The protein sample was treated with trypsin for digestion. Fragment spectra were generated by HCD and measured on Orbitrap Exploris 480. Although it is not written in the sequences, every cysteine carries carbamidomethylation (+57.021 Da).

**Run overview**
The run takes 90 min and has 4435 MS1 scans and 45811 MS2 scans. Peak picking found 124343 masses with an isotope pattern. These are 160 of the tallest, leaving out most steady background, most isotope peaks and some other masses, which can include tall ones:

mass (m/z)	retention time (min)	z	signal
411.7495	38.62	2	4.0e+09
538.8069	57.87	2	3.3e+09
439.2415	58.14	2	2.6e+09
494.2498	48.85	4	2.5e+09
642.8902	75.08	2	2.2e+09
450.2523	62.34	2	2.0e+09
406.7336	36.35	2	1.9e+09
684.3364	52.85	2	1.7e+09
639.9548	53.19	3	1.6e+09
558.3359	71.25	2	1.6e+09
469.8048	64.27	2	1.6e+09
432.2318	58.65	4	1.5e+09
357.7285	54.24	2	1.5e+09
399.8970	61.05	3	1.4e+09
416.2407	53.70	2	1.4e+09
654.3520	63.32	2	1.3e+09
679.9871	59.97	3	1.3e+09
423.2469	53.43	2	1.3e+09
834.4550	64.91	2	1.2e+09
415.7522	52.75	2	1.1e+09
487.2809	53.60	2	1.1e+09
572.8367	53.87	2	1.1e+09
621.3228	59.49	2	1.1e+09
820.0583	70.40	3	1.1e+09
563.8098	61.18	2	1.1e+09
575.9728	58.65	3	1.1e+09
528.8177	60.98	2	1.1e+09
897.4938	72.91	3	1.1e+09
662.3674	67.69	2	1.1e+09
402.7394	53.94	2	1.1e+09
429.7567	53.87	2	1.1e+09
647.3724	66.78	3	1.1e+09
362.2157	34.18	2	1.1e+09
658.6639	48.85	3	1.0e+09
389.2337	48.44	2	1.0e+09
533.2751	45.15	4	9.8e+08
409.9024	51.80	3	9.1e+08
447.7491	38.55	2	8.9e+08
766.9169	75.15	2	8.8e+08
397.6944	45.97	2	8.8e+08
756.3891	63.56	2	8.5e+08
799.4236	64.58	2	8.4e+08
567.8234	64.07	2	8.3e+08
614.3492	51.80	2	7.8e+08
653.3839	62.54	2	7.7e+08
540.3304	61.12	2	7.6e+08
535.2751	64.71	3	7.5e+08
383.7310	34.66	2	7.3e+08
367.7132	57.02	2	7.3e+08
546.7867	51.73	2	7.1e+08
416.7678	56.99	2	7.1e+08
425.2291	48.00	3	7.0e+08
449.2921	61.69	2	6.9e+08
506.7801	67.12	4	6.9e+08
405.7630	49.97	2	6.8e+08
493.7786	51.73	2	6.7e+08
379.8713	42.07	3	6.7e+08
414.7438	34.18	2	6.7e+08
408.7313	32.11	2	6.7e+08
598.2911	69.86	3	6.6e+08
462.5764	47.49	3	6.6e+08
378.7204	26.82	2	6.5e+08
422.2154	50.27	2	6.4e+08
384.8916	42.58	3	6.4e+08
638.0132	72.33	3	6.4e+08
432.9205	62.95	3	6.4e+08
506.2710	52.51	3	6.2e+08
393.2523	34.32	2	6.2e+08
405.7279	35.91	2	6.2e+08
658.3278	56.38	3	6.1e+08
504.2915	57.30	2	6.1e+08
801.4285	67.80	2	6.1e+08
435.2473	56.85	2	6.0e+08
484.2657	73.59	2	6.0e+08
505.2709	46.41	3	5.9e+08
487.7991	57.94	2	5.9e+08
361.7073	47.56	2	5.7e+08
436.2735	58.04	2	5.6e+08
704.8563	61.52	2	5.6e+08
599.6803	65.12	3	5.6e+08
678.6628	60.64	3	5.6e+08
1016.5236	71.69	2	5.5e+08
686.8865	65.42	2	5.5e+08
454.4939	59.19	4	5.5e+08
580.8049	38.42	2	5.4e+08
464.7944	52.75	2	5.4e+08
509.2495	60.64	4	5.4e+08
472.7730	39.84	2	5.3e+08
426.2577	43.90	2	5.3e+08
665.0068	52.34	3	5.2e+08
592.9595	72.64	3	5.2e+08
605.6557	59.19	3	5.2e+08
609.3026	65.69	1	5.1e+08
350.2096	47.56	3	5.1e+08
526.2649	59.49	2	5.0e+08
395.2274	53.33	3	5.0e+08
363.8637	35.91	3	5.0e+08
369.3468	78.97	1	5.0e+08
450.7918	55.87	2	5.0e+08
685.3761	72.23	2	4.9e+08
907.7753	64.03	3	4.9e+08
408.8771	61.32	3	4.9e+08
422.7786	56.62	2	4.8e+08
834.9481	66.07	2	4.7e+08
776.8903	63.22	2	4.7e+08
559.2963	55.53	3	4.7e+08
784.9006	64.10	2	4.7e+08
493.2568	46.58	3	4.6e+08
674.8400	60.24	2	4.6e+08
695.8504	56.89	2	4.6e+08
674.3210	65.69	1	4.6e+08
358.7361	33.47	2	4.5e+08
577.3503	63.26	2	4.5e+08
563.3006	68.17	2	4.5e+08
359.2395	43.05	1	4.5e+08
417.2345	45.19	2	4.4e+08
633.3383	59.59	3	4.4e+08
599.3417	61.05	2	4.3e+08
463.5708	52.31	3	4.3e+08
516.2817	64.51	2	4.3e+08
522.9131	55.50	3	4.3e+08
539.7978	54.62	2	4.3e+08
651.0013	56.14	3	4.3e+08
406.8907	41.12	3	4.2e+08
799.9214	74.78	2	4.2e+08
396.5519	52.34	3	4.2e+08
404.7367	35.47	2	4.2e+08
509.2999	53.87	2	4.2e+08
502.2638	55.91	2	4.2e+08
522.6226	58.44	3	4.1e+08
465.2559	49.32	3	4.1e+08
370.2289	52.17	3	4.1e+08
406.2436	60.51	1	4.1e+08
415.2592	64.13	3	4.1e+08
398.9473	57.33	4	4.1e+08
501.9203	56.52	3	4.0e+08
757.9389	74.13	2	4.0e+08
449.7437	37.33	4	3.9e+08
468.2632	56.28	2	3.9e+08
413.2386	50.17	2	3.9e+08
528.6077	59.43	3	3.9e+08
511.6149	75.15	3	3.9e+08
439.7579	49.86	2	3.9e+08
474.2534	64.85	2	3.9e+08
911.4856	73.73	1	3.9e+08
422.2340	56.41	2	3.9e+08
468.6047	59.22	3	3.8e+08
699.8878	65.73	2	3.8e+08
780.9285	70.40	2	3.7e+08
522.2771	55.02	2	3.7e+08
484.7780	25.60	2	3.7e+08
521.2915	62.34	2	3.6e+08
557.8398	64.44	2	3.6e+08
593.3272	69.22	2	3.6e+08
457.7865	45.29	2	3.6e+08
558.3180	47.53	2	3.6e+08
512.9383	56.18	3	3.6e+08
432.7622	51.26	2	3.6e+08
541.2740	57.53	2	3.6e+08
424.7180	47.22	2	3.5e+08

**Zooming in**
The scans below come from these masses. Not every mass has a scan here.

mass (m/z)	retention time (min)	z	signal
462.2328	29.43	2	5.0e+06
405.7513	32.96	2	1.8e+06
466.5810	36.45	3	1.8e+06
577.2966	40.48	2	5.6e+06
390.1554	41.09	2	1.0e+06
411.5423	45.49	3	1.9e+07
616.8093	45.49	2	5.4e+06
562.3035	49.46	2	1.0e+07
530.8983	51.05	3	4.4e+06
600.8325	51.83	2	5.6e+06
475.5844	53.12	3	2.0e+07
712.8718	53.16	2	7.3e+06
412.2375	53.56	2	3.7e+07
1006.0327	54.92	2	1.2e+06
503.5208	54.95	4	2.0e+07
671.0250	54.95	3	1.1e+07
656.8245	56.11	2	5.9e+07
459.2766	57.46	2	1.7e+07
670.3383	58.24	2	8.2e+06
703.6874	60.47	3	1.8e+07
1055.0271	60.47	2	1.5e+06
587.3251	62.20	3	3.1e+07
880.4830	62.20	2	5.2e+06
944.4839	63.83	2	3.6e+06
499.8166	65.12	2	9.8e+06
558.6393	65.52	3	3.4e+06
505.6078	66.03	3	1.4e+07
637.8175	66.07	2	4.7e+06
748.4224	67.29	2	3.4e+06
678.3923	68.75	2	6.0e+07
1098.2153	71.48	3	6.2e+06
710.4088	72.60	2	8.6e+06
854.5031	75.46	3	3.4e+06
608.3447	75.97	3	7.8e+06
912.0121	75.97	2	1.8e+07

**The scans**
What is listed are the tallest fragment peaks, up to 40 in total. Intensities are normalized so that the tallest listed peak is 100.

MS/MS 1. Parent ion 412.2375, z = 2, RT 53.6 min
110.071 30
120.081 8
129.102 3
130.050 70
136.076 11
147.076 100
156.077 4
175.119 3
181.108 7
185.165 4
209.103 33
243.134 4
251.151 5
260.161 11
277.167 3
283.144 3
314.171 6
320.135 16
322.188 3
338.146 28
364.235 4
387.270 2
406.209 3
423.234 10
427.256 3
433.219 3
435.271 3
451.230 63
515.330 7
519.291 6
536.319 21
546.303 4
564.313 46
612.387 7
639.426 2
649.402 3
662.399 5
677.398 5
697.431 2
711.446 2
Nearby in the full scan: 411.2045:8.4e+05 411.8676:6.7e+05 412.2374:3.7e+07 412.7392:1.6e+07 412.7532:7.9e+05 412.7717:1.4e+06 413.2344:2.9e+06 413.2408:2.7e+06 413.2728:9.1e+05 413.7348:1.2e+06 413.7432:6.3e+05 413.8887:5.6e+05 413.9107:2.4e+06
Marked peaks:
175.12 → y1
322.19 → y2
435.27 → y3
536.32 → y4
649.40 → y5
519.29 → y4-NH3
147.08 → a2
260.16 → a3
120.08 → F immonium
Peptide call: SSITIFR, 0.80

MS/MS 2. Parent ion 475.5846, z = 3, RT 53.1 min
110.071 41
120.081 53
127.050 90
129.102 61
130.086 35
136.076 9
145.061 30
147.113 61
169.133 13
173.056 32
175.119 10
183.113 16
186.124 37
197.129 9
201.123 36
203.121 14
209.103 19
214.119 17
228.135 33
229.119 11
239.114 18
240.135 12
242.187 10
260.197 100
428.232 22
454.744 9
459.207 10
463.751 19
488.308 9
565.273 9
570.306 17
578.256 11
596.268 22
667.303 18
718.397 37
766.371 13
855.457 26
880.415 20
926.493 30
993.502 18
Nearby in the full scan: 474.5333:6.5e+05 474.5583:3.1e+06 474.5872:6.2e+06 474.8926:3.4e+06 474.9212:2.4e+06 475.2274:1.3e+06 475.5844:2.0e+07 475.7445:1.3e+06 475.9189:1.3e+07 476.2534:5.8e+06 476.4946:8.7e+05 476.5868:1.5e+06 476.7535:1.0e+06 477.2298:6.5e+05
Marked peaks:
147.11 → y1
260.20 → y2
488.31 → y4
718.40 → y6
855.46 → y7
428.23 → y7 2+
926.49 → y8
463.75 → y8 2+
570.31 → y10 2+
173.06 → b2
129.10 → y1-H2O
130.09 → y1-NH3
242.19 → y2-H2O
454.74 → y8-H2O 2+
145.06 → a2
186.12 → internal NV-CO
201.12 → internal DL-CO
209.10 → internal AH
214.12 → internal NV
228.14 → internal LN
229.12 → internal DL
239.11 → internal HT
459.21 → internal TEID
110.07 → H immonium
Peptide call: GDLNVAHTEIDLK, 0.99

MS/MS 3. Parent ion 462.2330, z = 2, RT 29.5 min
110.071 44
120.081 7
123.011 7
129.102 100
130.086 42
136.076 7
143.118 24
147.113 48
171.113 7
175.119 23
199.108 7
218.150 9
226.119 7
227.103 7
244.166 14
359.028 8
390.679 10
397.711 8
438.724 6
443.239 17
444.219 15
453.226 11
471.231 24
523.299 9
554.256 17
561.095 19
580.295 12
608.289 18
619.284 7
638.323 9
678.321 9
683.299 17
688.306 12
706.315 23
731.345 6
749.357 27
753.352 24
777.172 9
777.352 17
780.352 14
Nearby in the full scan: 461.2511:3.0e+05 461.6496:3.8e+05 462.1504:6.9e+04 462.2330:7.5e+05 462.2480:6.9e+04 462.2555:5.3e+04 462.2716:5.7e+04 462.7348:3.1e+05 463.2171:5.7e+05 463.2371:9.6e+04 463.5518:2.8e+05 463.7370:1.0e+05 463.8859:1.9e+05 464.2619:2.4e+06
Marked peaks:
147.11 → y1
218.15 → y2
397.71 → y7 2+
619.28 → b5
706.32 → b6
777.35 → b7
129.10 → y1-H2O
130.09 → y1-NH3
688.31 → b6-H2O
678.32 → a6
749.36 → a7
453.23 → precursor-H2O 2+
120.08 → F immonium
Peptide call: EREFGSAK, 0.99
Probably co-isolated: RNAEHPEYTDR, charge 3, m/z 463.22; its peaks: y1 175.12, b4 471.23, y4 554.26, b5 608.29, y5 683.30, y6 780.35

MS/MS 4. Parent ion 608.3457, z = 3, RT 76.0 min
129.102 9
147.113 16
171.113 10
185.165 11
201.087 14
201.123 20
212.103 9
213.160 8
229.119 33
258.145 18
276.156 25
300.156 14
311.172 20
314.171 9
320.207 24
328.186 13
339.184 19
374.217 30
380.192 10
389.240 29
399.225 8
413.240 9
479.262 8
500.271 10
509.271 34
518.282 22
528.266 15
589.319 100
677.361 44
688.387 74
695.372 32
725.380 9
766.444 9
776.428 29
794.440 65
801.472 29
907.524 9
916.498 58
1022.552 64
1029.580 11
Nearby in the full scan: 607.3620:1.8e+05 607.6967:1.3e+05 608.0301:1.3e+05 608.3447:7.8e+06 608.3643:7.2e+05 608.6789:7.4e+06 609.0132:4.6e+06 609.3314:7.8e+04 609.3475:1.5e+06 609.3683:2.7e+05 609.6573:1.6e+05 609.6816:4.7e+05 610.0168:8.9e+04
Marked peaks:
147.11 → y1
276.16 → y2
389.24 → y3
518.28 → y4
589.32 → y5
688.39 → y6
801.47 → y7
916.50 → y8
1029.58 → y9
509.27 → b5
695.37 → b7
794.44 → b8
907.52 → b9
1022.55 → b10
129.10 → y1-H2O
258.15 → y2-H2O
500.27 → y4-H2O
677.36 → b7-H2O
776.43 → b8-H2O
766.44 → a8
171.11 → internal VA
185.17 → internal VI-CO
201.09 → internal AE
201.12 → internal ID-CO
212.10 → internal PN
213.16 → internal VI
229.12 → internal ID
300.16 → internal VAE
311.17 → internal PNV
314.17 → internal AEI
328.19 → internal VID
399.23 → internal DLVA
413.24 → internal LVAE
Peptide call: VPTPNVSVIDLVAEIEK, 0.98

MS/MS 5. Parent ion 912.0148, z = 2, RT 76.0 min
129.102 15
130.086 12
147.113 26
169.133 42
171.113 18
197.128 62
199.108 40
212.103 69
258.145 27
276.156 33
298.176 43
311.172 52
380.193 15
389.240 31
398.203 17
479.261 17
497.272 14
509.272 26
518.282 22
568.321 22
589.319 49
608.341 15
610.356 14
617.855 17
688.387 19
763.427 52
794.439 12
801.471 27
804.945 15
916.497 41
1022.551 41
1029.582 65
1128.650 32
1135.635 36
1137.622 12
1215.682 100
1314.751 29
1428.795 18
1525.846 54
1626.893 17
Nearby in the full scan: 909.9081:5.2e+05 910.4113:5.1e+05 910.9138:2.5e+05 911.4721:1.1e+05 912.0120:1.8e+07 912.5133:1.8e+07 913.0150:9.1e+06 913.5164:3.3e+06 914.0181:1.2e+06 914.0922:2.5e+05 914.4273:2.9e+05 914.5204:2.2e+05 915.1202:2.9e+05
The same neutral mass as scan 4, in a different charge state and at about the same time. Shared peaks include scan 4's y2, y3, y4, y5, y6, y7, y8 and y9.
Marked peaks:
147.11 → y1
276.16 → y2
389.24 → y3
518.28 → y4
589.32 → y5
688.39 → y6
801.47 → y7
916.50 → y8
1029.58 → y9
1128.65 → y10
1215.68 → y11
1314.75 → y12
1428.80 → y13
1525.85 → y14
763.43 → y14 2+
1626.89 → y15
197.13 → b2
298.18 → b3
509.27 → b5
608.34 → b6
794.44 → b8
1022.55 → b10
1135.64 → b11
129.10 → y1-H2O
130.09 → y1-NH3
258.15 → y2-H2O
804.95 → y15-H2O 2+
169.13 → a2
171.11 → internal VA
199.11 → internal PT
212.10 → internal PN
311.17 → internal PNV
398.20 → internal PNVS
497.27 → internal PNVSV
610.36 → internal PNVSVI
Peptide call: VPTPNVSVIDLVAEIEK, 0.98

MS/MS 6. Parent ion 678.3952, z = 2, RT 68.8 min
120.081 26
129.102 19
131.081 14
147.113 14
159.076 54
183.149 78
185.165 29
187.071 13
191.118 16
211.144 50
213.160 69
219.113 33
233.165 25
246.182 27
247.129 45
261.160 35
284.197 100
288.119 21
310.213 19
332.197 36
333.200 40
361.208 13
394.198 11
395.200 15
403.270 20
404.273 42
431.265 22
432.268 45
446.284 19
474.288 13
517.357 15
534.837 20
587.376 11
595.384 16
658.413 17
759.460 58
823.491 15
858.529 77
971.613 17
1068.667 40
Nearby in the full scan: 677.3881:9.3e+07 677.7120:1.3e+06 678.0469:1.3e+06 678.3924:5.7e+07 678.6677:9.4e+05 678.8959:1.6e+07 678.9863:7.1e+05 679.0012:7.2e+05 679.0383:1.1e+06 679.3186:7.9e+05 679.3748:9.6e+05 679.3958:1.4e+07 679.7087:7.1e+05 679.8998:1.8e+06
Marked peaks:
147.11 → y1
246.18 → y2
361.21 → y3
474.29 → y4
587.38 → y5
658.41 → y6
759.46 → y7
858.53 → y8
971.61 → y9
1068.67 → y10
534.84 → y10 2+
159.08 → b2
288.12 → b3
129.10 → y1-H2O
131.08 → a2
310.21 → internal PIV
595.38 → internal PIVTAL
Peptide call: TGEPIVTALIDVK, 0.99

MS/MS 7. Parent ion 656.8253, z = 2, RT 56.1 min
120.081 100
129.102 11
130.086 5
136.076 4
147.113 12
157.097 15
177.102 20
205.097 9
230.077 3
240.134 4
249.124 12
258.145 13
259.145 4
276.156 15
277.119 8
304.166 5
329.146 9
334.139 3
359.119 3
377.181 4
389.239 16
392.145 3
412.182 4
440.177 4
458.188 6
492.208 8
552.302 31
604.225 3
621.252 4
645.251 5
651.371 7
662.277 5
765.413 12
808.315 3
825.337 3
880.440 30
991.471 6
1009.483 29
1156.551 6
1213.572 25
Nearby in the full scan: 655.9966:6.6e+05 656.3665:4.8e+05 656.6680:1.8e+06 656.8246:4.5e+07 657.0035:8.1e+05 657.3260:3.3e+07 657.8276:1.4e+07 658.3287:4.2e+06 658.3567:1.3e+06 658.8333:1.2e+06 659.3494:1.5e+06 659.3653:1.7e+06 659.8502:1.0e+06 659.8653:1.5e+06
Marked peaks:
147.11 → y1
276.16 → y2
389.24 → y3
552.30 → y4
651.37 → y5
765.41 → y6
880.44 → y7
1009.48 → y8
1156.55 → y9
1213.57 → y10
157.10 → b2
304.17 → b3
662.28 → b6
130.09 → y1-NH3
258.15 → y2-H2O
991.47 → y8-H2O
645.25 → b6-NH3
129.10 → a2
177.10 → internal GF-CO
205.10 → internal GF
230.08 → internal DN
249.12 → internal FE-CO
277.12 → internal FE
329.15 → internal DNV
334.14 → internal GFE
359.12 → internal EDN
377.18 → internal NVY
392.15 → internal FED
458.19 → internal EDNV
492.21 → internal DNVY
120.08 → F immonium
136.08 → Y immonium
Peptide call: VGFEDNVYIEK, 0.99

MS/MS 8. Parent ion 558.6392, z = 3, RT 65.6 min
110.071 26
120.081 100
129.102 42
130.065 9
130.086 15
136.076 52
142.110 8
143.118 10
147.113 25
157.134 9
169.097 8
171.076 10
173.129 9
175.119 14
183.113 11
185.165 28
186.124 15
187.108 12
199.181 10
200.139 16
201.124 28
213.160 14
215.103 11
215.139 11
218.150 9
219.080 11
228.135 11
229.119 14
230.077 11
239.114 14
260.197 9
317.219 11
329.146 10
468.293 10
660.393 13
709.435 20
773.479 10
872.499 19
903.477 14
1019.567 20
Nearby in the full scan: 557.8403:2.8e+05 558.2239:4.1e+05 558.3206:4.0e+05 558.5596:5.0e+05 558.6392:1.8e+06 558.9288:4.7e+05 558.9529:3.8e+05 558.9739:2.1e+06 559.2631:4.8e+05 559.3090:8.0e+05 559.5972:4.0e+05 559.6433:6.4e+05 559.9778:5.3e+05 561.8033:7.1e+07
Marked peaks:
147.11 → y1
260.20 → y2
468.29 → y4
709.44 → y7
872.50 → y8
1019.57 → y9
215.10 → b2
329.15 → b3
129.10 → y1-H2O
130.09 → y1-NH3
187.11 → a2
200.14 → internal NI-CO
228.14 → internal NI
230.08 → internal DN
110.07 → H immonium
120.08 → F immonium
136.08 → Y immonium
Peptide call: VDNINVFYGAIHAIK, 0.99

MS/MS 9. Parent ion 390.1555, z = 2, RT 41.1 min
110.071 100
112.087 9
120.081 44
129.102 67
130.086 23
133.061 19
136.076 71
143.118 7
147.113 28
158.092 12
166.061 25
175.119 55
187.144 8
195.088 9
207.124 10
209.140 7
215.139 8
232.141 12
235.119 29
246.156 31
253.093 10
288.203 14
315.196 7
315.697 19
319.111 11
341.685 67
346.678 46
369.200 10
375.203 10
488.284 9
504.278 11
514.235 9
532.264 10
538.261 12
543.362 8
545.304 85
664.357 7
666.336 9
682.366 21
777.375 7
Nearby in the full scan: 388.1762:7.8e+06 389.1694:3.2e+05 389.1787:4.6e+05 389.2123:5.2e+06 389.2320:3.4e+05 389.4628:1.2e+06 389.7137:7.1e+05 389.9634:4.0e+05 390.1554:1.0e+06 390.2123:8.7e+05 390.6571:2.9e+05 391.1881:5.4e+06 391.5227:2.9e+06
Marked peaks: no ion series assigned
Peptide call: unidentified

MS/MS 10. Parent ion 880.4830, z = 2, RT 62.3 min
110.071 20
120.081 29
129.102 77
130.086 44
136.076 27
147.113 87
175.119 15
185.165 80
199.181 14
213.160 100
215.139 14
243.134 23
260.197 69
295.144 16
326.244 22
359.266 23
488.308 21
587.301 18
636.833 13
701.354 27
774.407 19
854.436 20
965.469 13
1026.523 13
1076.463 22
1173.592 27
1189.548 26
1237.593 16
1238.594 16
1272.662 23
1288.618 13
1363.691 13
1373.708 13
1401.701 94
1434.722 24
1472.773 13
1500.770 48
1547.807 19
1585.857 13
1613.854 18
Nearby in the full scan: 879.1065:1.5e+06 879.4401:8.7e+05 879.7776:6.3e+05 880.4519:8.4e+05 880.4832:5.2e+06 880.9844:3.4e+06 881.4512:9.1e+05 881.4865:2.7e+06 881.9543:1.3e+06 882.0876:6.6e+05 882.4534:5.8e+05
Marked peaks:
147.11 → y1
260.20 → y2
359.27 → y3
488.31 → y4
1363.69 → y11
1434.72 → y12
1547.81 → y13
774.41 → y13 2+
213.16 → b2
326.24 → b3
1026.52 → b9
1173.59 → b10
587.30 → b10 2+
1272.66 → b11
636.83 → b11 2+
1401.70 → b12
701.35 → b12 2+
1500.77 → b13
1613.85 → b14
129.10 → y1-H2O
130.09 → y1-NH3
185.17 → a2
1373.71 → a12
1472.77 → a13
1585.86 → a14
120.08 → F immonium
Peptide call: VLLADDNREFVEVLK, 0.99

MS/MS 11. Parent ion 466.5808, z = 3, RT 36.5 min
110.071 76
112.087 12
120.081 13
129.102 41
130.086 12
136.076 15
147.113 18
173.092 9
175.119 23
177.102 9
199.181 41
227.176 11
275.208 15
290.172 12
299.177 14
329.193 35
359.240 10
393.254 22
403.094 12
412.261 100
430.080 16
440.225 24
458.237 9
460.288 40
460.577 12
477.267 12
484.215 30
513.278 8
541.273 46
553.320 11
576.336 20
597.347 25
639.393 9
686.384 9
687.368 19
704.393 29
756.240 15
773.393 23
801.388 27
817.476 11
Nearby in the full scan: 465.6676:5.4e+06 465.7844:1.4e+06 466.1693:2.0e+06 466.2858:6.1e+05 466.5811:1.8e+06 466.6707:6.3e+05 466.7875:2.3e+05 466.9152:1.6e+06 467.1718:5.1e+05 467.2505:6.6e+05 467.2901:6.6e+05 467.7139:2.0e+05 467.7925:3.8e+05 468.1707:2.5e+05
Marked peaks:
175.12 → y1
359.24 → y3
460.29 → y4
597.35 → y5
299.18 → y5 2+
541.27 → b5
801.39 → b7
290.17 → y5-H2O 2+
513.28 → a5
773.39 → a7
460.58 → precursor-H2O 3+
110.07 → H immonium
112.09 → R-NH3 immonium
136.08 → Y immonium
Peptide call: RPTGEPYHTAIR, 0.90

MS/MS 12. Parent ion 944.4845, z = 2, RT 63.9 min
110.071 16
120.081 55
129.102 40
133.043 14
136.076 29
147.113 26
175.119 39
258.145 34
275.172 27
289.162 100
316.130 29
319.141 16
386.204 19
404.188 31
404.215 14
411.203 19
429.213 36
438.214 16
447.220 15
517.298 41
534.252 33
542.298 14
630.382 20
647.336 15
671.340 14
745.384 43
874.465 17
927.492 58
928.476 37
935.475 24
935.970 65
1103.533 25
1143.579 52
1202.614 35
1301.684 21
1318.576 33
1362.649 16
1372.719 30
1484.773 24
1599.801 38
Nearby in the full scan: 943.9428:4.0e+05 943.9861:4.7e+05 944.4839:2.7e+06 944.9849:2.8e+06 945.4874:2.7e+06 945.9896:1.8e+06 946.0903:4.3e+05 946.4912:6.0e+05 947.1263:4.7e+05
Marked peaks:
175.12 → y1
289.16 → y2
404.19 → y3
745.38 → y6
1143.58 → b11
1484.77 → b14
1599.80 → b15
935.48 → precursor-H2O 2+
935.97 → precursor-NH3 2+
447.22 → internal AEVF
120.08 → F immonium
Peptide call: RAEVFTGPGLDLLDDNR, 0.75

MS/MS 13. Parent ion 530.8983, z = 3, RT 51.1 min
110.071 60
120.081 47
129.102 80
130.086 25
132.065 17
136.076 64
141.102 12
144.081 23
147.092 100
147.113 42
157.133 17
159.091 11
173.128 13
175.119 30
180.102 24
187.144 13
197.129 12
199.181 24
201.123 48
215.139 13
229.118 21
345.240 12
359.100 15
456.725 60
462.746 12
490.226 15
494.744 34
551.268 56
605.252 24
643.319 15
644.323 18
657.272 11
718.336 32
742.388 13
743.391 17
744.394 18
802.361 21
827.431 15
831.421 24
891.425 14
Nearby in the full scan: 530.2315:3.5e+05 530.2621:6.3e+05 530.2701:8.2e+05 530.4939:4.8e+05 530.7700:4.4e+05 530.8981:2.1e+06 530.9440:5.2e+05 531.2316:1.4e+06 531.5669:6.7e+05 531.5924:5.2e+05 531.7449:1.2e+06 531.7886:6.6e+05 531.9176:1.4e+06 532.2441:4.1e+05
Marked peaks: no ion series assigned
Peptide call: not identified

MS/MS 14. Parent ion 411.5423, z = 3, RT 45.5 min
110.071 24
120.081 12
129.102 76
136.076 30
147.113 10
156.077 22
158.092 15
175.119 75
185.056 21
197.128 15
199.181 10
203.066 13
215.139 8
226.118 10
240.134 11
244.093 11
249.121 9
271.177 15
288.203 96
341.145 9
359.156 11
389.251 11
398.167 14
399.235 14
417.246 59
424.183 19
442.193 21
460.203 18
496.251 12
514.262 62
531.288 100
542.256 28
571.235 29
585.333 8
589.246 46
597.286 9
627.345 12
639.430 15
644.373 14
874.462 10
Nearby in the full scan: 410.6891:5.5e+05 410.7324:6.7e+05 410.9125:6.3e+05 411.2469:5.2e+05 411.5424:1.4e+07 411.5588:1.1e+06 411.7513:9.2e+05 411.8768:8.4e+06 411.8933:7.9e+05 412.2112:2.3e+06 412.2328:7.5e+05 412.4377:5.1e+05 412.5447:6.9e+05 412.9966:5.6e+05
Marked peaks:
175.12 → y1
288.20 → y2
417.25 → y3
531.29 → y4
644.37 → y5
874.46 → y7
359.16 → b3
460.20 → b4
589.25 → b5
158.09 → y1-NH3
271.18 → y2-NH3
399.24 → y3-H2O
514.26 → y4-NH3
627.35 → y5-NH3
341.15 → b3-H2O
442.19 → b4-H2O
571.24 → b5-H2O
203.07 → a2
244.09 → internal NE
Peptide call: DDKTELNELR, 0.75; else DDKTEINELR, 0.20
Leucine and isoleucine cannot be told apart here.

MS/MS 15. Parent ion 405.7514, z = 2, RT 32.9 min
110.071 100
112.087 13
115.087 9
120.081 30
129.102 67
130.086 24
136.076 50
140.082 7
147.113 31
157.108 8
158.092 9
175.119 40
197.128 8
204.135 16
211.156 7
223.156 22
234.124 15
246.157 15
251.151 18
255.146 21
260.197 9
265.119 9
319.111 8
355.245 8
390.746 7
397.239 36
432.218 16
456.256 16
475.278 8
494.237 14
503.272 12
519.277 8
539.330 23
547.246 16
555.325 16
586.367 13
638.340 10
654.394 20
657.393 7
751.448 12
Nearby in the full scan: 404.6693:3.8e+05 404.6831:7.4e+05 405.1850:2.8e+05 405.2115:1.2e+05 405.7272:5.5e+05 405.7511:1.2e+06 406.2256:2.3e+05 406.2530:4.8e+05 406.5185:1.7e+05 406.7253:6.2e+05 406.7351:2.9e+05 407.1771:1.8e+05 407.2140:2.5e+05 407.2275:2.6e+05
Marked peaks:
175.12 → y1
456.26 → y4
555.33 → y5
654.39 → y6
355.25 → b3
539.33 → b5
157.11 → y1-H2O
158.09 → y1-NH3
255.15 → y2-NH3
397.24 → precursor-NH3 2+
112.09 → R-NH3 immonium
Peptide call: RVVPSPR, 0.99

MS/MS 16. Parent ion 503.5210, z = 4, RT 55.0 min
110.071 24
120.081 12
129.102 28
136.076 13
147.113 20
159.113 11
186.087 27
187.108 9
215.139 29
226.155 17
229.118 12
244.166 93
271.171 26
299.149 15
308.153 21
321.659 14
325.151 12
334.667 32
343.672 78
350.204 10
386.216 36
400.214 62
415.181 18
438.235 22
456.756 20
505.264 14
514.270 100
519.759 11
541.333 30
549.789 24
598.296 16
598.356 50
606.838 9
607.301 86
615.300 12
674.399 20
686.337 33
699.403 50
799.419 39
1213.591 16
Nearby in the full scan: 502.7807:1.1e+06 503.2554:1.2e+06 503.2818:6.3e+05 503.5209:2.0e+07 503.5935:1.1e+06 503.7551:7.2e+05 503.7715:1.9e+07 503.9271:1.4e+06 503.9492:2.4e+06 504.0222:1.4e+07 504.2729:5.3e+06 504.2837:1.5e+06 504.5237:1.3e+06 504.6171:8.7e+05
Marked peaks:
147.11 → y1
244.17 → y2
541.33 → y5
271.17 → y5 2+
598.36 → y6
699.40 → y7
350.20 → y7 2+
615.30 → b5
308.15 → b5 2+
686.34 → b6
343.67 → b6 2+
799.42 → b7
400.21 → b7 2+
456.76 → b8 2+
514.27 → b9 2+
549.79 → b10 2+
1213.59 → b11
607.30 → b11 2+
129.10 → y1-H2O
226.16 → y2-H2O
299.15 → b5-H2O 2+
334.67 → b6-H2O 2+
505.26 → b9-H2O 2+
598.30 → b11-H2O 2+
229.12 → internal LD
415.18 → internal LDAD
110.07 → H immonium
136.08 → Y immonium
Peptide call: RGYHTAILDADVTGPSIPK, 0.99

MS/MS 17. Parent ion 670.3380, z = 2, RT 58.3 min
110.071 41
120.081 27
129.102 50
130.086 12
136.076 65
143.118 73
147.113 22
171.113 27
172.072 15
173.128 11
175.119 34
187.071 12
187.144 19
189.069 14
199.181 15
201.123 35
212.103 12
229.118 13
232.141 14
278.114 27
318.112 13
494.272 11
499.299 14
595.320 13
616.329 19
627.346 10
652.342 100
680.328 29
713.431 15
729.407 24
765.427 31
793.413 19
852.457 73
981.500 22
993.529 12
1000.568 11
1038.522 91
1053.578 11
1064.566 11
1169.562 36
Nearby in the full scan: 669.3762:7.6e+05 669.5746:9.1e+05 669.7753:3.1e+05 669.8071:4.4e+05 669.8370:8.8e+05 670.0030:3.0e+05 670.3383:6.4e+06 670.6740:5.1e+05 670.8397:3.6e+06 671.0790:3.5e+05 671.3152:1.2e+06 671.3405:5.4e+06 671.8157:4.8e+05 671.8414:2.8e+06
Marked peaks:
175.12 → y1
232.14 → y2
494.27 → y4
595.32 → y5
652.34 → y6
765.43 → y7
852.46 → y8
981.50 → y9
1038.52 → y10
1169.56 → y11
171.11 → b2
143.12 → a2
173.13 → internal SI-CO
187.07 → internal GE
189.07 → internal MG
201.12 → internal SI
318.11 → internal MGE
136.08 → Y immonium
Peptide call: GIMGESIGTYVGR, 0.99

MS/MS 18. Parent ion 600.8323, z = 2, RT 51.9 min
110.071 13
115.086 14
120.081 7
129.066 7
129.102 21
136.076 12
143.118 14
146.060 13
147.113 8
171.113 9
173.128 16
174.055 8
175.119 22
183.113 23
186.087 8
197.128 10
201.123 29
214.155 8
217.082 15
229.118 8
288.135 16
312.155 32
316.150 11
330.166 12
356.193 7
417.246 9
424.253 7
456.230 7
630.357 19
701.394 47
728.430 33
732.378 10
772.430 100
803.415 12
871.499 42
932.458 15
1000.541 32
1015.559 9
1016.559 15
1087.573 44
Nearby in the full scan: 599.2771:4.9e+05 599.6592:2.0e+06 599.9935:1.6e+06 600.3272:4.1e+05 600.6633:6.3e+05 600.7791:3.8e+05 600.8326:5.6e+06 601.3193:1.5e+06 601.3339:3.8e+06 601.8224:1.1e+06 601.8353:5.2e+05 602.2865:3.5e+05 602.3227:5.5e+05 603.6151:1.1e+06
Marked peaks:
175.12 → y1
417.25 → y3
630.36 → y5
701.39 → y6
772.43 → y7
871.50 → y8
1000.54 → y9
1087.57 → y10
201.12 → b2
330.17 → b3
183.11 → b2-H2O
312.16 → b3-H2O
173.13 → a2
143.12 → internal VA-CO
171.11 → internal VA
186.09 → internal AN
217.08 → internal SE
229.12 → internal EV
316.15 → internal SEV
356.19 → internal VAAN
Peptide call: ISEVAANVIER, 0.99

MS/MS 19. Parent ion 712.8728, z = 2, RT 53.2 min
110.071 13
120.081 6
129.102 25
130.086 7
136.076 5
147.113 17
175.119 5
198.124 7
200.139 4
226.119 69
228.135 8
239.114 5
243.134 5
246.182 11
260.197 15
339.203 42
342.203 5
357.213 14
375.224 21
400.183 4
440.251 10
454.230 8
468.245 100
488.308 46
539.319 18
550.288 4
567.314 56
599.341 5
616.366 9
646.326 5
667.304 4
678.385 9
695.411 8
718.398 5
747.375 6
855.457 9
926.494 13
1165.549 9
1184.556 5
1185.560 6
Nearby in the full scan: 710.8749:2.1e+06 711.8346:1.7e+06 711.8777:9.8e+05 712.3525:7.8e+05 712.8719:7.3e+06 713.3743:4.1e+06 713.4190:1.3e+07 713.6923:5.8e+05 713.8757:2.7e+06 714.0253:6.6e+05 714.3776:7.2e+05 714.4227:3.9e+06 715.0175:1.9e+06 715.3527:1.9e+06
The same neutral mass as scan 2, in a different charge state and at about the same time. Recurring here: scan 2's y1, y2, y4, y6, y7 and y8.
Marked peaks:
147.11 → y1
260.20 → y2
375.22 → y3
488.31 → y4
718.40 → y6
855.46 → y7
926.49 → y8
400.18 → b4
1165.55 → b11
129.10 → y1-H2O
130.09 → y1-NH3
357.21 → y3-H2O
599.34 → y5-H2O
342.20 → internal IDL
110.07 → H immonium
Peptide call: GDLNVAHTEIDLK, 0.99

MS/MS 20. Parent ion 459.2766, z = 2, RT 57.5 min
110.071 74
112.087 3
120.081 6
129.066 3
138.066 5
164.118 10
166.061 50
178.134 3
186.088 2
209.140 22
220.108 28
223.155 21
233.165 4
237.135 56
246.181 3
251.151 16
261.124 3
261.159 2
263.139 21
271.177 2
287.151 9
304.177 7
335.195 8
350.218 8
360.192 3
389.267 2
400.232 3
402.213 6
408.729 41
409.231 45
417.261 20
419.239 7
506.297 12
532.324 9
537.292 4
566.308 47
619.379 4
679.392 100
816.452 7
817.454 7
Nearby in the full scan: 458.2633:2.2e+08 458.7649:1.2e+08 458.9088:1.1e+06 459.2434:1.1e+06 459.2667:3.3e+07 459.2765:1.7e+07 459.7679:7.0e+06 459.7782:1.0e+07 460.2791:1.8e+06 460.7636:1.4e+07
Marked peaks:
246.18 → y2
506.30 → y4
619.38 → y5
129.07 → b2
186.09 → b3
Peptide call: AGGLIPYVK, 0.90

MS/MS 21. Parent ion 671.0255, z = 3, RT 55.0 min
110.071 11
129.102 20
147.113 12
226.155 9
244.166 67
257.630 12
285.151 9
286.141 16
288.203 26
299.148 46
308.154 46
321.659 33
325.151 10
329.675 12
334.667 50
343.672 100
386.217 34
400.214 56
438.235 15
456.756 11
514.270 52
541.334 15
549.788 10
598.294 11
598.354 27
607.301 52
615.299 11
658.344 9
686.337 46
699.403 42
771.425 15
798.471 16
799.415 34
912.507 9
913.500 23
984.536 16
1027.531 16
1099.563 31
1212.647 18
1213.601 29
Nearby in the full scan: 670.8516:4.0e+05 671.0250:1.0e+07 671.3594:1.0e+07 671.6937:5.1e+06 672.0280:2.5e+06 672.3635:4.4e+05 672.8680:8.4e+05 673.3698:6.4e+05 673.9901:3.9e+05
The same neutral mass as scan 16, in a different charge state and at about the same time. Recurring here: scan 16's b10 2+, b11, b11 2+, y1, y2, y5, y6 and y7.
Marked peaks:
147.11 → y1
244.17 → y2
541.33 → y5
598.35 → y6
699.40 → y7
798.47 → y8
913.50 → y9
984.54 → y10
1099.56 → y11
1212.65 → y12
257.63 → b4 2+
615.30 → b5
308.15 → b5 2+
686.34 → b6
343.67 → b6 2+
799.42 → b7
400.21 → b7 2+
912.51 → b8
456.76 → b8 2+
1027.53 → b9
514.27 → b9 2+
549.79 → b10 2+
1213.60 → b11
607.30 → b11 2+
129.10 → y1-H2O
226.16 → y2-H2O
299.15 → b5-H2O 2+
334.67 → b6-H2O 2+
598.29 → b11-H2O 2+
658.34 → a6
771.43 → a7
286.14 → internal ADV
110.07 → H immonium
Peptide call: RGYHTAILDADVTGPSIPK, 0.99

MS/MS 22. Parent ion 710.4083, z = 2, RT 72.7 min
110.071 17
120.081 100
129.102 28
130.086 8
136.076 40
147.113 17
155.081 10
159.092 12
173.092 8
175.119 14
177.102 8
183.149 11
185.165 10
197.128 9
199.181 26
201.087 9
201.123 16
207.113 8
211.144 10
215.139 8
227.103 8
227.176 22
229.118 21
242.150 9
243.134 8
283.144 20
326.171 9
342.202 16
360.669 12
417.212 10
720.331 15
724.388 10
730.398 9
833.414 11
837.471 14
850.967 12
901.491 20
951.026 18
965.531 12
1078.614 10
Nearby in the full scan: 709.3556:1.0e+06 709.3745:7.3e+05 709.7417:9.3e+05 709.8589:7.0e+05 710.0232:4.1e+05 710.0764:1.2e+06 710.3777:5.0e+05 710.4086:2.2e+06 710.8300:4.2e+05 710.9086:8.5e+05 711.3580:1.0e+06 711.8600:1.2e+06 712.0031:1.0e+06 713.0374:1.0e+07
Marked peaks:
147.11 → y1
724.39 → y6
837.47 → y7
965.53 → y8
1078.61 → y9
229.12 → b2
342.20 → b3
129.10 → y1-H2O
130.09 → y1-NH3
201.12 → a2
136.08 → Y immonium
Peptide call: IDILQIETAYLK, 0.99

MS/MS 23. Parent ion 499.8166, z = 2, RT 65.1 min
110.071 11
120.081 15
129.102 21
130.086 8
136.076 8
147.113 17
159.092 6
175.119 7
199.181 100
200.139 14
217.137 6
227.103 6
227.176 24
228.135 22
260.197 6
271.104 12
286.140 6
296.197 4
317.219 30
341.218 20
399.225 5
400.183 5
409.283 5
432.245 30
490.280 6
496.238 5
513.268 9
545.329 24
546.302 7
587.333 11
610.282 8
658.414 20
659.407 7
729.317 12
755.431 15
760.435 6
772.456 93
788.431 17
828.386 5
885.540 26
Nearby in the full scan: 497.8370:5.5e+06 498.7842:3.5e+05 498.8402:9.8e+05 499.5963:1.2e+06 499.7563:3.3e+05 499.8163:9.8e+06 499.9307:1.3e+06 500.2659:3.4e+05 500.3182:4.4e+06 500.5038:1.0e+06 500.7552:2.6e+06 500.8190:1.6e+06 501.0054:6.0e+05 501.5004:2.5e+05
Marked peaks:
147.11 → y1
260.20 → y2
317.22 → y3
432.25 → y4
545.33 → y5
658.41 → y6
772.46 → y7
885.54 → y8
227.18 → b2
341.22 → b3
129.10 → y1-H2O
130.09 → y1-NH3
755.43 → y7-NH3
199.18 → a2
200.14 → internal IN-CO
228.14 → internal IN
286.14 → internal IDG
399.23 → internal LIDG
Peptide call: IINLIDGLK, 0.99

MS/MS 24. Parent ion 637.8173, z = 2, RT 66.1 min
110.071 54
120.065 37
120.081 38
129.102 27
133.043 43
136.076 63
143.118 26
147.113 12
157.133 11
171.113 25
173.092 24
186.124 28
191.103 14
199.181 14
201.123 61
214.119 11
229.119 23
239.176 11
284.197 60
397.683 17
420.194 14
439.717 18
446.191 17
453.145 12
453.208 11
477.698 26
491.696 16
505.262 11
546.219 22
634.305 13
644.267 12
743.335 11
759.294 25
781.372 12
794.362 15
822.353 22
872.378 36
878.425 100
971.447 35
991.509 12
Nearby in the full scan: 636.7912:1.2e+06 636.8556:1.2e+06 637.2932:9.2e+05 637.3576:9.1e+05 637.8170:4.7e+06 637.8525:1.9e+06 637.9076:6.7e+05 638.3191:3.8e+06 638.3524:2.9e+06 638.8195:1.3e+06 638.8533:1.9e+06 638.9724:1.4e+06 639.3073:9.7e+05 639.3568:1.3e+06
Marked peaks:
120.07 → y1
191.10 → y2
229.12 → b2
759.29 → b6
872.38 → b7
971.45 → b8
173.09 → y2-H2O
201.12 → a2
284.20 → internal VLA
110.07 → H immonium
136.08 → Y immonium
Peptide call: DLDYDHLVLAT, 0.98

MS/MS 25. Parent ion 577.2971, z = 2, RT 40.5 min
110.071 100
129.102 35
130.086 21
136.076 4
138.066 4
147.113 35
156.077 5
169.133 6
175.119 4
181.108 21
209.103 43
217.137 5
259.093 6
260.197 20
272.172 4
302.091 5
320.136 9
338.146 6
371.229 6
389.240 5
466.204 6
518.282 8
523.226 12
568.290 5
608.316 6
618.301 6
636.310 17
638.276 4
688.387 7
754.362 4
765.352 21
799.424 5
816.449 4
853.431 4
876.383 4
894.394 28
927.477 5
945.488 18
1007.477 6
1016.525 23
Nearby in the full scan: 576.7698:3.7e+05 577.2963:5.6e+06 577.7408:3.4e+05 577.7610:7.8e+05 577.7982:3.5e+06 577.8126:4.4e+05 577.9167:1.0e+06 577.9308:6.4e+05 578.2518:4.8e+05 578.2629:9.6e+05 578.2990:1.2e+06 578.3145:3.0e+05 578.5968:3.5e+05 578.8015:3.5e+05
Marked peaks:
147.11 → y1
260.20 → y2
389.24 → y3
518.28 → y4
688.39 → y6
816.45 → y7
945.49 → y8
1016.53 → y9
209.10 → b2
338.15 → b3
466.20 → b4
523.23 → b5
636.31 → b6
765.35 → b7
894.39 → b8
1007.48 → b9
129.10 → y1-H2O
130.09 → y1-NH3
371.23 → y3-H2O
799.42 → y7-NH3
927.48 → y8-H2O
320.14 → b3-H2O
618.30 → b6-H2O
876.38 → b8-H2O
181.11 → a2
608.32 → a6
568.29 → precursor-H2O 2+
259.09 → internal EE
110.07 → H immonium
Peptide call: HAEQGIEELK, 0.99

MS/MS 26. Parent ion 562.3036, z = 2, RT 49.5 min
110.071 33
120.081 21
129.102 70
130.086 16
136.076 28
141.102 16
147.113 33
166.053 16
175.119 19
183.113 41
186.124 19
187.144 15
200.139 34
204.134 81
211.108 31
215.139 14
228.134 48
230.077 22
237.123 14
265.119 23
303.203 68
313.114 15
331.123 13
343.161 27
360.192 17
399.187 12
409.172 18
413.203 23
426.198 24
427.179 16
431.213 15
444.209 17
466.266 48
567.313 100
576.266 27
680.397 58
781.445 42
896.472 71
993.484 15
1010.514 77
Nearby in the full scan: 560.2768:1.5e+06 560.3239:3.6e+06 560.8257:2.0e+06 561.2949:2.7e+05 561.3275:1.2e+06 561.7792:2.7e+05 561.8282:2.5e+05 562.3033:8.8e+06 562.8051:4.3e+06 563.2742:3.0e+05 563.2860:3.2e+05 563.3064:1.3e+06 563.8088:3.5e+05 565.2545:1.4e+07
Marked peaks:
147.11 → y1
204.13 → y2
303.20 → y3
466.27 → y4
567.31 → y5
680.40 → y6
781.45 → y7
896.47 → y8
1010.51 → y9
228.13 → b2
343.16 → b3
444.21 → b4
129.10 → y1-H2O
130.09 → y1-NH3
186.12 → y2-H2O
993.48 → y9-NH3
211.11 → b2-NH3
426.20 → b4-H2O
427.18 → b4-NH3
200.14 → a2
187.14 → internal TI-CO
215.14 → internal TI
230.08 → internal ND
237.12 → internal TY-CO
265.12 → internal TY
313.11 → internal NDT-H2O
331.12 → internal NDT
431.21 → internal DTIT
136.08 → Y immonium
Peptide call: INDTITYVGK, 0.99

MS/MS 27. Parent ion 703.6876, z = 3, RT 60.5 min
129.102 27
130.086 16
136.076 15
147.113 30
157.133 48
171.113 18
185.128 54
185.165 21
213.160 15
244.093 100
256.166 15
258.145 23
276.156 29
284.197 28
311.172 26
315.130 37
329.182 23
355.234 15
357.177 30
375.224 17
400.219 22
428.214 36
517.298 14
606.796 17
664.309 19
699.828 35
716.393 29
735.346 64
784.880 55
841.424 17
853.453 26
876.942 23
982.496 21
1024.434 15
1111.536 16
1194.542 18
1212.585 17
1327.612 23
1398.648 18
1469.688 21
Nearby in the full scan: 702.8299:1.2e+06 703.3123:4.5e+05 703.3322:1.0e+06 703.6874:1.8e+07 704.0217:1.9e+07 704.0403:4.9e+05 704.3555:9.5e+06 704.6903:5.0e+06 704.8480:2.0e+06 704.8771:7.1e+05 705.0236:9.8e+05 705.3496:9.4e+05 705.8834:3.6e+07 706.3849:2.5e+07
Marked peaks:
147.11 → y1
276.16 → y2
375.22 → y3
517.30 → y5
716.39 → y7
853.45 → y8
982.50 → y9
1111.54 → y10
1212.59 → y11
606.80 → y11 2+
1327.61 → y12
664.31 → y12 2+
1398.65 → y13
699.83 → y13 2+
1469.69 → y14
735.35 → y14 2+
784.88 → y15 2+
841.42 → y16 2+
876.94 → y17 2+
244.09 → b3
357.18 → b4
428.21 → b5
129.10 → y1-H2O
130.09 → y1-NH3
258.15 → y2-H2O
329.18 → a4
400.22 → a5
157.13 → internal AI-CO
171.11 → internal VA
185.13 → internal AI
185.17 → internal IV-CO
213.16 → internal IV
256.17 → internal AIA
284.20 → internal AIV
355.23 → internal AIVA
Peptide call: GDAIAIVAADTEEHAQAAVEK, 0.99

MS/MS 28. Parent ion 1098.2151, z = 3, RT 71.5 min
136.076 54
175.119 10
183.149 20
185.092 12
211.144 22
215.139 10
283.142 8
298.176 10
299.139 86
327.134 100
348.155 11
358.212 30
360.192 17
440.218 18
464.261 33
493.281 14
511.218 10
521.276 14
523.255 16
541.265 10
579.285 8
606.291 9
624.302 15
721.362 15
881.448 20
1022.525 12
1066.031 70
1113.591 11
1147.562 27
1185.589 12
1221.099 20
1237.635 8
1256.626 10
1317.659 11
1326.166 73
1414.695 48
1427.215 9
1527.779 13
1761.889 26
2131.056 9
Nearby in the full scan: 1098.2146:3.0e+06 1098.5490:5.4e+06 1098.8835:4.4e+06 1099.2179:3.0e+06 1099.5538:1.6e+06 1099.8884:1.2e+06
Marked peaks:
175.12 → y1
464.26 → y4
579.29 → y5
721.36 → y7
1022.53 → y10
1185.59 → y11
1256.63 → y12
1414.70 → y14
1527.78 → y15
1761.89 → y17
881.45 → y17 2+
2131.06 → y21
1066.03 → y21 2+
1147.56 → y22 2+
1221.10 → y23 2+
1326.17 → y25 2+
1427.22 → y27 2+
327.13 → b2
440.22 → b3
541.27 → b4
1317.66 → y25-NH3 2+
523.26 → b4-H2O
624.30 → b5-H2O
299.14 → a2
183.15 → internal PI-CO
185.09 → internal SP
211.14 → internal PI
215.14 → internal IT
283.14 → internal PNA
358.21 → internal PIF
521.28 → internal PIFY
136.08 → Y immonium
Peptide call: YYITTPIFYPNASPHIGTAYTTVAADAFAR, 0.99

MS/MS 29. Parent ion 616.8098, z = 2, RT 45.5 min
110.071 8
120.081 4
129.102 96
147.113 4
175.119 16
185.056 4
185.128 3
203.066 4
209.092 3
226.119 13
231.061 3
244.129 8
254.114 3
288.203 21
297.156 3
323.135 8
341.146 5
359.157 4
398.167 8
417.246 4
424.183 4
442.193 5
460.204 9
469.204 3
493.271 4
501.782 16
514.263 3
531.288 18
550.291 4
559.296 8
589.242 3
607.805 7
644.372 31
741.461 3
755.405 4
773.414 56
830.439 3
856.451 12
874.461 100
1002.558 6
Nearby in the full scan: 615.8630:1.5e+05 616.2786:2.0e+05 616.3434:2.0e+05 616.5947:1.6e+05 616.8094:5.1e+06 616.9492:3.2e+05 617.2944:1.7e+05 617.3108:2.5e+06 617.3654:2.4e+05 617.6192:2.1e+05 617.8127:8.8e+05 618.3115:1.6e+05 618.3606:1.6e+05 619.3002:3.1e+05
Marked peaks:
175.12 → y1
288.20 → y2
417.25 → y3
531.29 → y4
644.37 → y5
773.41 → y6
874.46 → y7
1002.56 → y8
501.78 → y8 2+
559.30 → y9 2+
231.06 → b2
359.16 → b3
460.20 → b4
589.24 → b5
514.26 → y4-NH3
755.41 → y6-H2O
856.45 → y7-H2O
493.27 → y8-NH3 2+
550.29 → y9-H2O 2+
341.15 → b3-H2O
442.19 → b4-H2O
203.07 → a2
607.81 → precursor-H2O 2+
244.13 → internal DK
Peptide call: DDKTELNELR, 0.75; else DDKTEINELR, 0.20
Leucine and isoleucine cannot be told apart here.

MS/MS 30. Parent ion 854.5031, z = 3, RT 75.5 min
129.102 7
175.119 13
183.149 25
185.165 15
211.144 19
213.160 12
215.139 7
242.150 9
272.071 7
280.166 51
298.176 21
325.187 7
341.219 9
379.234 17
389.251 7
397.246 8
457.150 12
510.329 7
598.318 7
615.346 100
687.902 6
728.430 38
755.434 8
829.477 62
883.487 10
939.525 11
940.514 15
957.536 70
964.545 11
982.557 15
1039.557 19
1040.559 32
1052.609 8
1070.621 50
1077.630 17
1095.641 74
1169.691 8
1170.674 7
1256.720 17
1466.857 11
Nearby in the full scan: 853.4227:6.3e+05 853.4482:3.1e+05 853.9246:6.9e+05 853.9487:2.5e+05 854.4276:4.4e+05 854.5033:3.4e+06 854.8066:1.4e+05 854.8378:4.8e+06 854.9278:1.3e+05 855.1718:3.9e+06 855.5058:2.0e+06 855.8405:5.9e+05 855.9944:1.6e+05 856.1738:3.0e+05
Marked peaks:
175.12 → y1
389.25 → y3
615.35 → y5
728.43 → y6
829.48 → y7
957.54 → y8
1070.62 → y9
1169.69 → y10
1256.72 → y11
1466.86 → y13
213.16 → b2
341.22 → b3
982.56 → b9
1095.64 → b10
598.32 → y5-NH3
939.53 → y8-H2O
940.51 → y8-NH3
1052.61 → y9-H2O
964.55 → b9-H2O
1077.63 → b10-H2O
687.90 → b13-H2O 2+
185.17 → a2
183.15 → internal PL-CO
211.14 → internal PL
215.14 → internal LT
242.15 → internal LQ
280.17 → internal PLS-H2O
298.18 → internal PLS
397.25 → internal PLSV
510.33 → internal PLSVL
Peptide call: VLQSDKPLTIPLSVLQTLPETLR, 0.99

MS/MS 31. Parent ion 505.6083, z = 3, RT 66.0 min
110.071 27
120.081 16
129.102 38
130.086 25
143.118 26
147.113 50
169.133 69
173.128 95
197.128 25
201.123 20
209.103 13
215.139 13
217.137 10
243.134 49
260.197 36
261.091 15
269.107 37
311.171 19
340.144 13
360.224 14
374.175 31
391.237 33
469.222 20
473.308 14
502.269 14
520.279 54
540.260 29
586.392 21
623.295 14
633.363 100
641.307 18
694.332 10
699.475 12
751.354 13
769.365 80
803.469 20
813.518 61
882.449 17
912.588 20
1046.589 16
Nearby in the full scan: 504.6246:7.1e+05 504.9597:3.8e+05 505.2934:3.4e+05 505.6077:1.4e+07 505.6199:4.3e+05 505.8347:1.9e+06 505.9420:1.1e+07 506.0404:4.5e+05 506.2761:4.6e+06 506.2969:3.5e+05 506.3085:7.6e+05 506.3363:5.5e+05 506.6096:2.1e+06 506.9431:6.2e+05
Marked peaks:
147.11 → y1
260.20 → y2
391.24 → y3
520.28 → y4
633.36 → y5
803.47 → y7
1046.59 → y10
201.12 → b2
469.22 → b4
540.26 → b5
641.31 → b6
769.37 → b8
882.45 → b9
129.10 → y1-H2O
130.09 → y1-NH3
502.27 → y4-H2O
623.30 → b6-H2O
694.33 → b7-H2O
751.35 → b8-H2O
173.13 → a2
209.10 → internal HA
215.14 → internal LE-CO
243.13 → internal LE
261.09 → internal EM
269.11 → internal MH
340.14 → internal MHA
374.18 → internal LEM
110.07 → H immonium
Peptide call: SIMHATAGILEMIK, 0.99

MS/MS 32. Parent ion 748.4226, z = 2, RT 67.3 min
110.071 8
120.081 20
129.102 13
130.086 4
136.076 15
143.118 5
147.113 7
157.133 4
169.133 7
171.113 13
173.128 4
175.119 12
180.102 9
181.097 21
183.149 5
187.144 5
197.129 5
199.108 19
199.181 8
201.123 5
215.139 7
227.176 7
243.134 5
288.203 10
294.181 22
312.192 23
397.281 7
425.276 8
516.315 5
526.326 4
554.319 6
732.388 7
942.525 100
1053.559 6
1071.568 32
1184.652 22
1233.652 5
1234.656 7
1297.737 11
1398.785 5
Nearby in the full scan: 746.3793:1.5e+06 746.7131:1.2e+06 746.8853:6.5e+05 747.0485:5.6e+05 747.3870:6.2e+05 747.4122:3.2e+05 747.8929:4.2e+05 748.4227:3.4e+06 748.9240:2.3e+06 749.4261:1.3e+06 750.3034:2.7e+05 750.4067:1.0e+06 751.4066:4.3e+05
Marked peaks:
175.12 → y1
288.20 → y2
516.32 → y4
732.39 → y6
942.53 → y8
1071.57 → y9
1184.65 → y10
1297.74 → y11
1398.79 → y12
199.11 → b2
312.19 → b3
425.28 → b4
554.32 → b5
1053.56 → y9-H2O
181.10 → b2-H2O
294.18 → b3-H2O
171.11 → a2
397.28 → a4
526.33 → a5
173.13 → internal IS-CO
187.14 → internal TL-CO
197.13 → internal TL-H2O
199.18 → internal LL-CO
201.12 → internal IS
215.14 → internal TL
227.18 → internal LL
243.13 → internal LE
Peptide call: PTLLEPISEVEIR, 0.99

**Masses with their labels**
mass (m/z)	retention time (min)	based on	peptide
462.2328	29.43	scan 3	EREFGSAK
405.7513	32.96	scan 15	RVVPSPR
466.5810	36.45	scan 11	RPTGEPYHTAIR
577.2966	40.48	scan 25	HAEQGIEELK
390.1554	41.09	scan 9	unknown
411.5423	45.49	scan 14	DDKTELNELR (I or L uncertain)
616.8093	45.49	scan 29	DDKTELNELR (I or L uncertain)
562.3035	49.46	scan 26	INDTITYVGK
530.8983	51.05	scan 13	unknown
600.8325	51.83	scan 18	ISEVAANVIER
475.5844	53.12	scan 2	GDLNVAHTEIDLK
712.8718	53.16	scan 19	GDLNVAHTEIDLK
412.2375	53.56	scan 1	SSITIFR (uncertain)
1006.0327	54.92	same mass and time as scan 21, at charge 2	RGYHTAILDADVTGPSIPK
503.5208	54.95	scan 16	RGYHTAILDADVTGPSIPK
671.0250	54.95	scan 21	RGYHTAILDADVTGPSIPK
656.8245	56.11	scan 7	VGFEDNVYIEK
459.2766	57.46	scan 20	AGGLIPYVK
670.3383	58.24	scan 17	GIMGESIGTYVGR
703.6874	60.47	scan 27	GDAIAIVAADTEEHAQAAVEK
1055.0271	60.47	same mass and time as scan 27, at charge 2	GDAIAIVAADTEEHAQAAVEK
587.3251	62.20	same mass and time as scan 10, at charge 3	VLLADDNREFVEVLK
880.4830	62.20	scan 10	VLLADDNREFVEVLK
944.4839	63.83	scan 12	RAEVFTGPGLDLLDDNR (uncertain)
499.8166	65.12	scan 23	IINLIDGLK
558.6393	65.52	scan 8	VDNINVFYGAIHAIK
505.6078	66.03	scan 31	SIMHATAGILEMIK
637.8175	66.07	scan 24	DLDYDHLVLAT
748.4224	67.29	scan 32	PTLLEPISEVEIR
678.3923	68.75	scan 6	TGEPIVTALIDVK
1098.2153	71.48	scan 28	YYITTPIFYPNASPHIGTAYTTVAADAFAR
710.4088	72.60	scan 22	IDILQIETAYLK
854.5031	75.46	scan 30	VLQSDKPLTIPLSVLQTLPETLR
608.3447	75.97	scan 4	VPTPNVSVIDLVAEIEK
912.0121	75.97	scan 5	VPTPNVSVIDLVAEIEK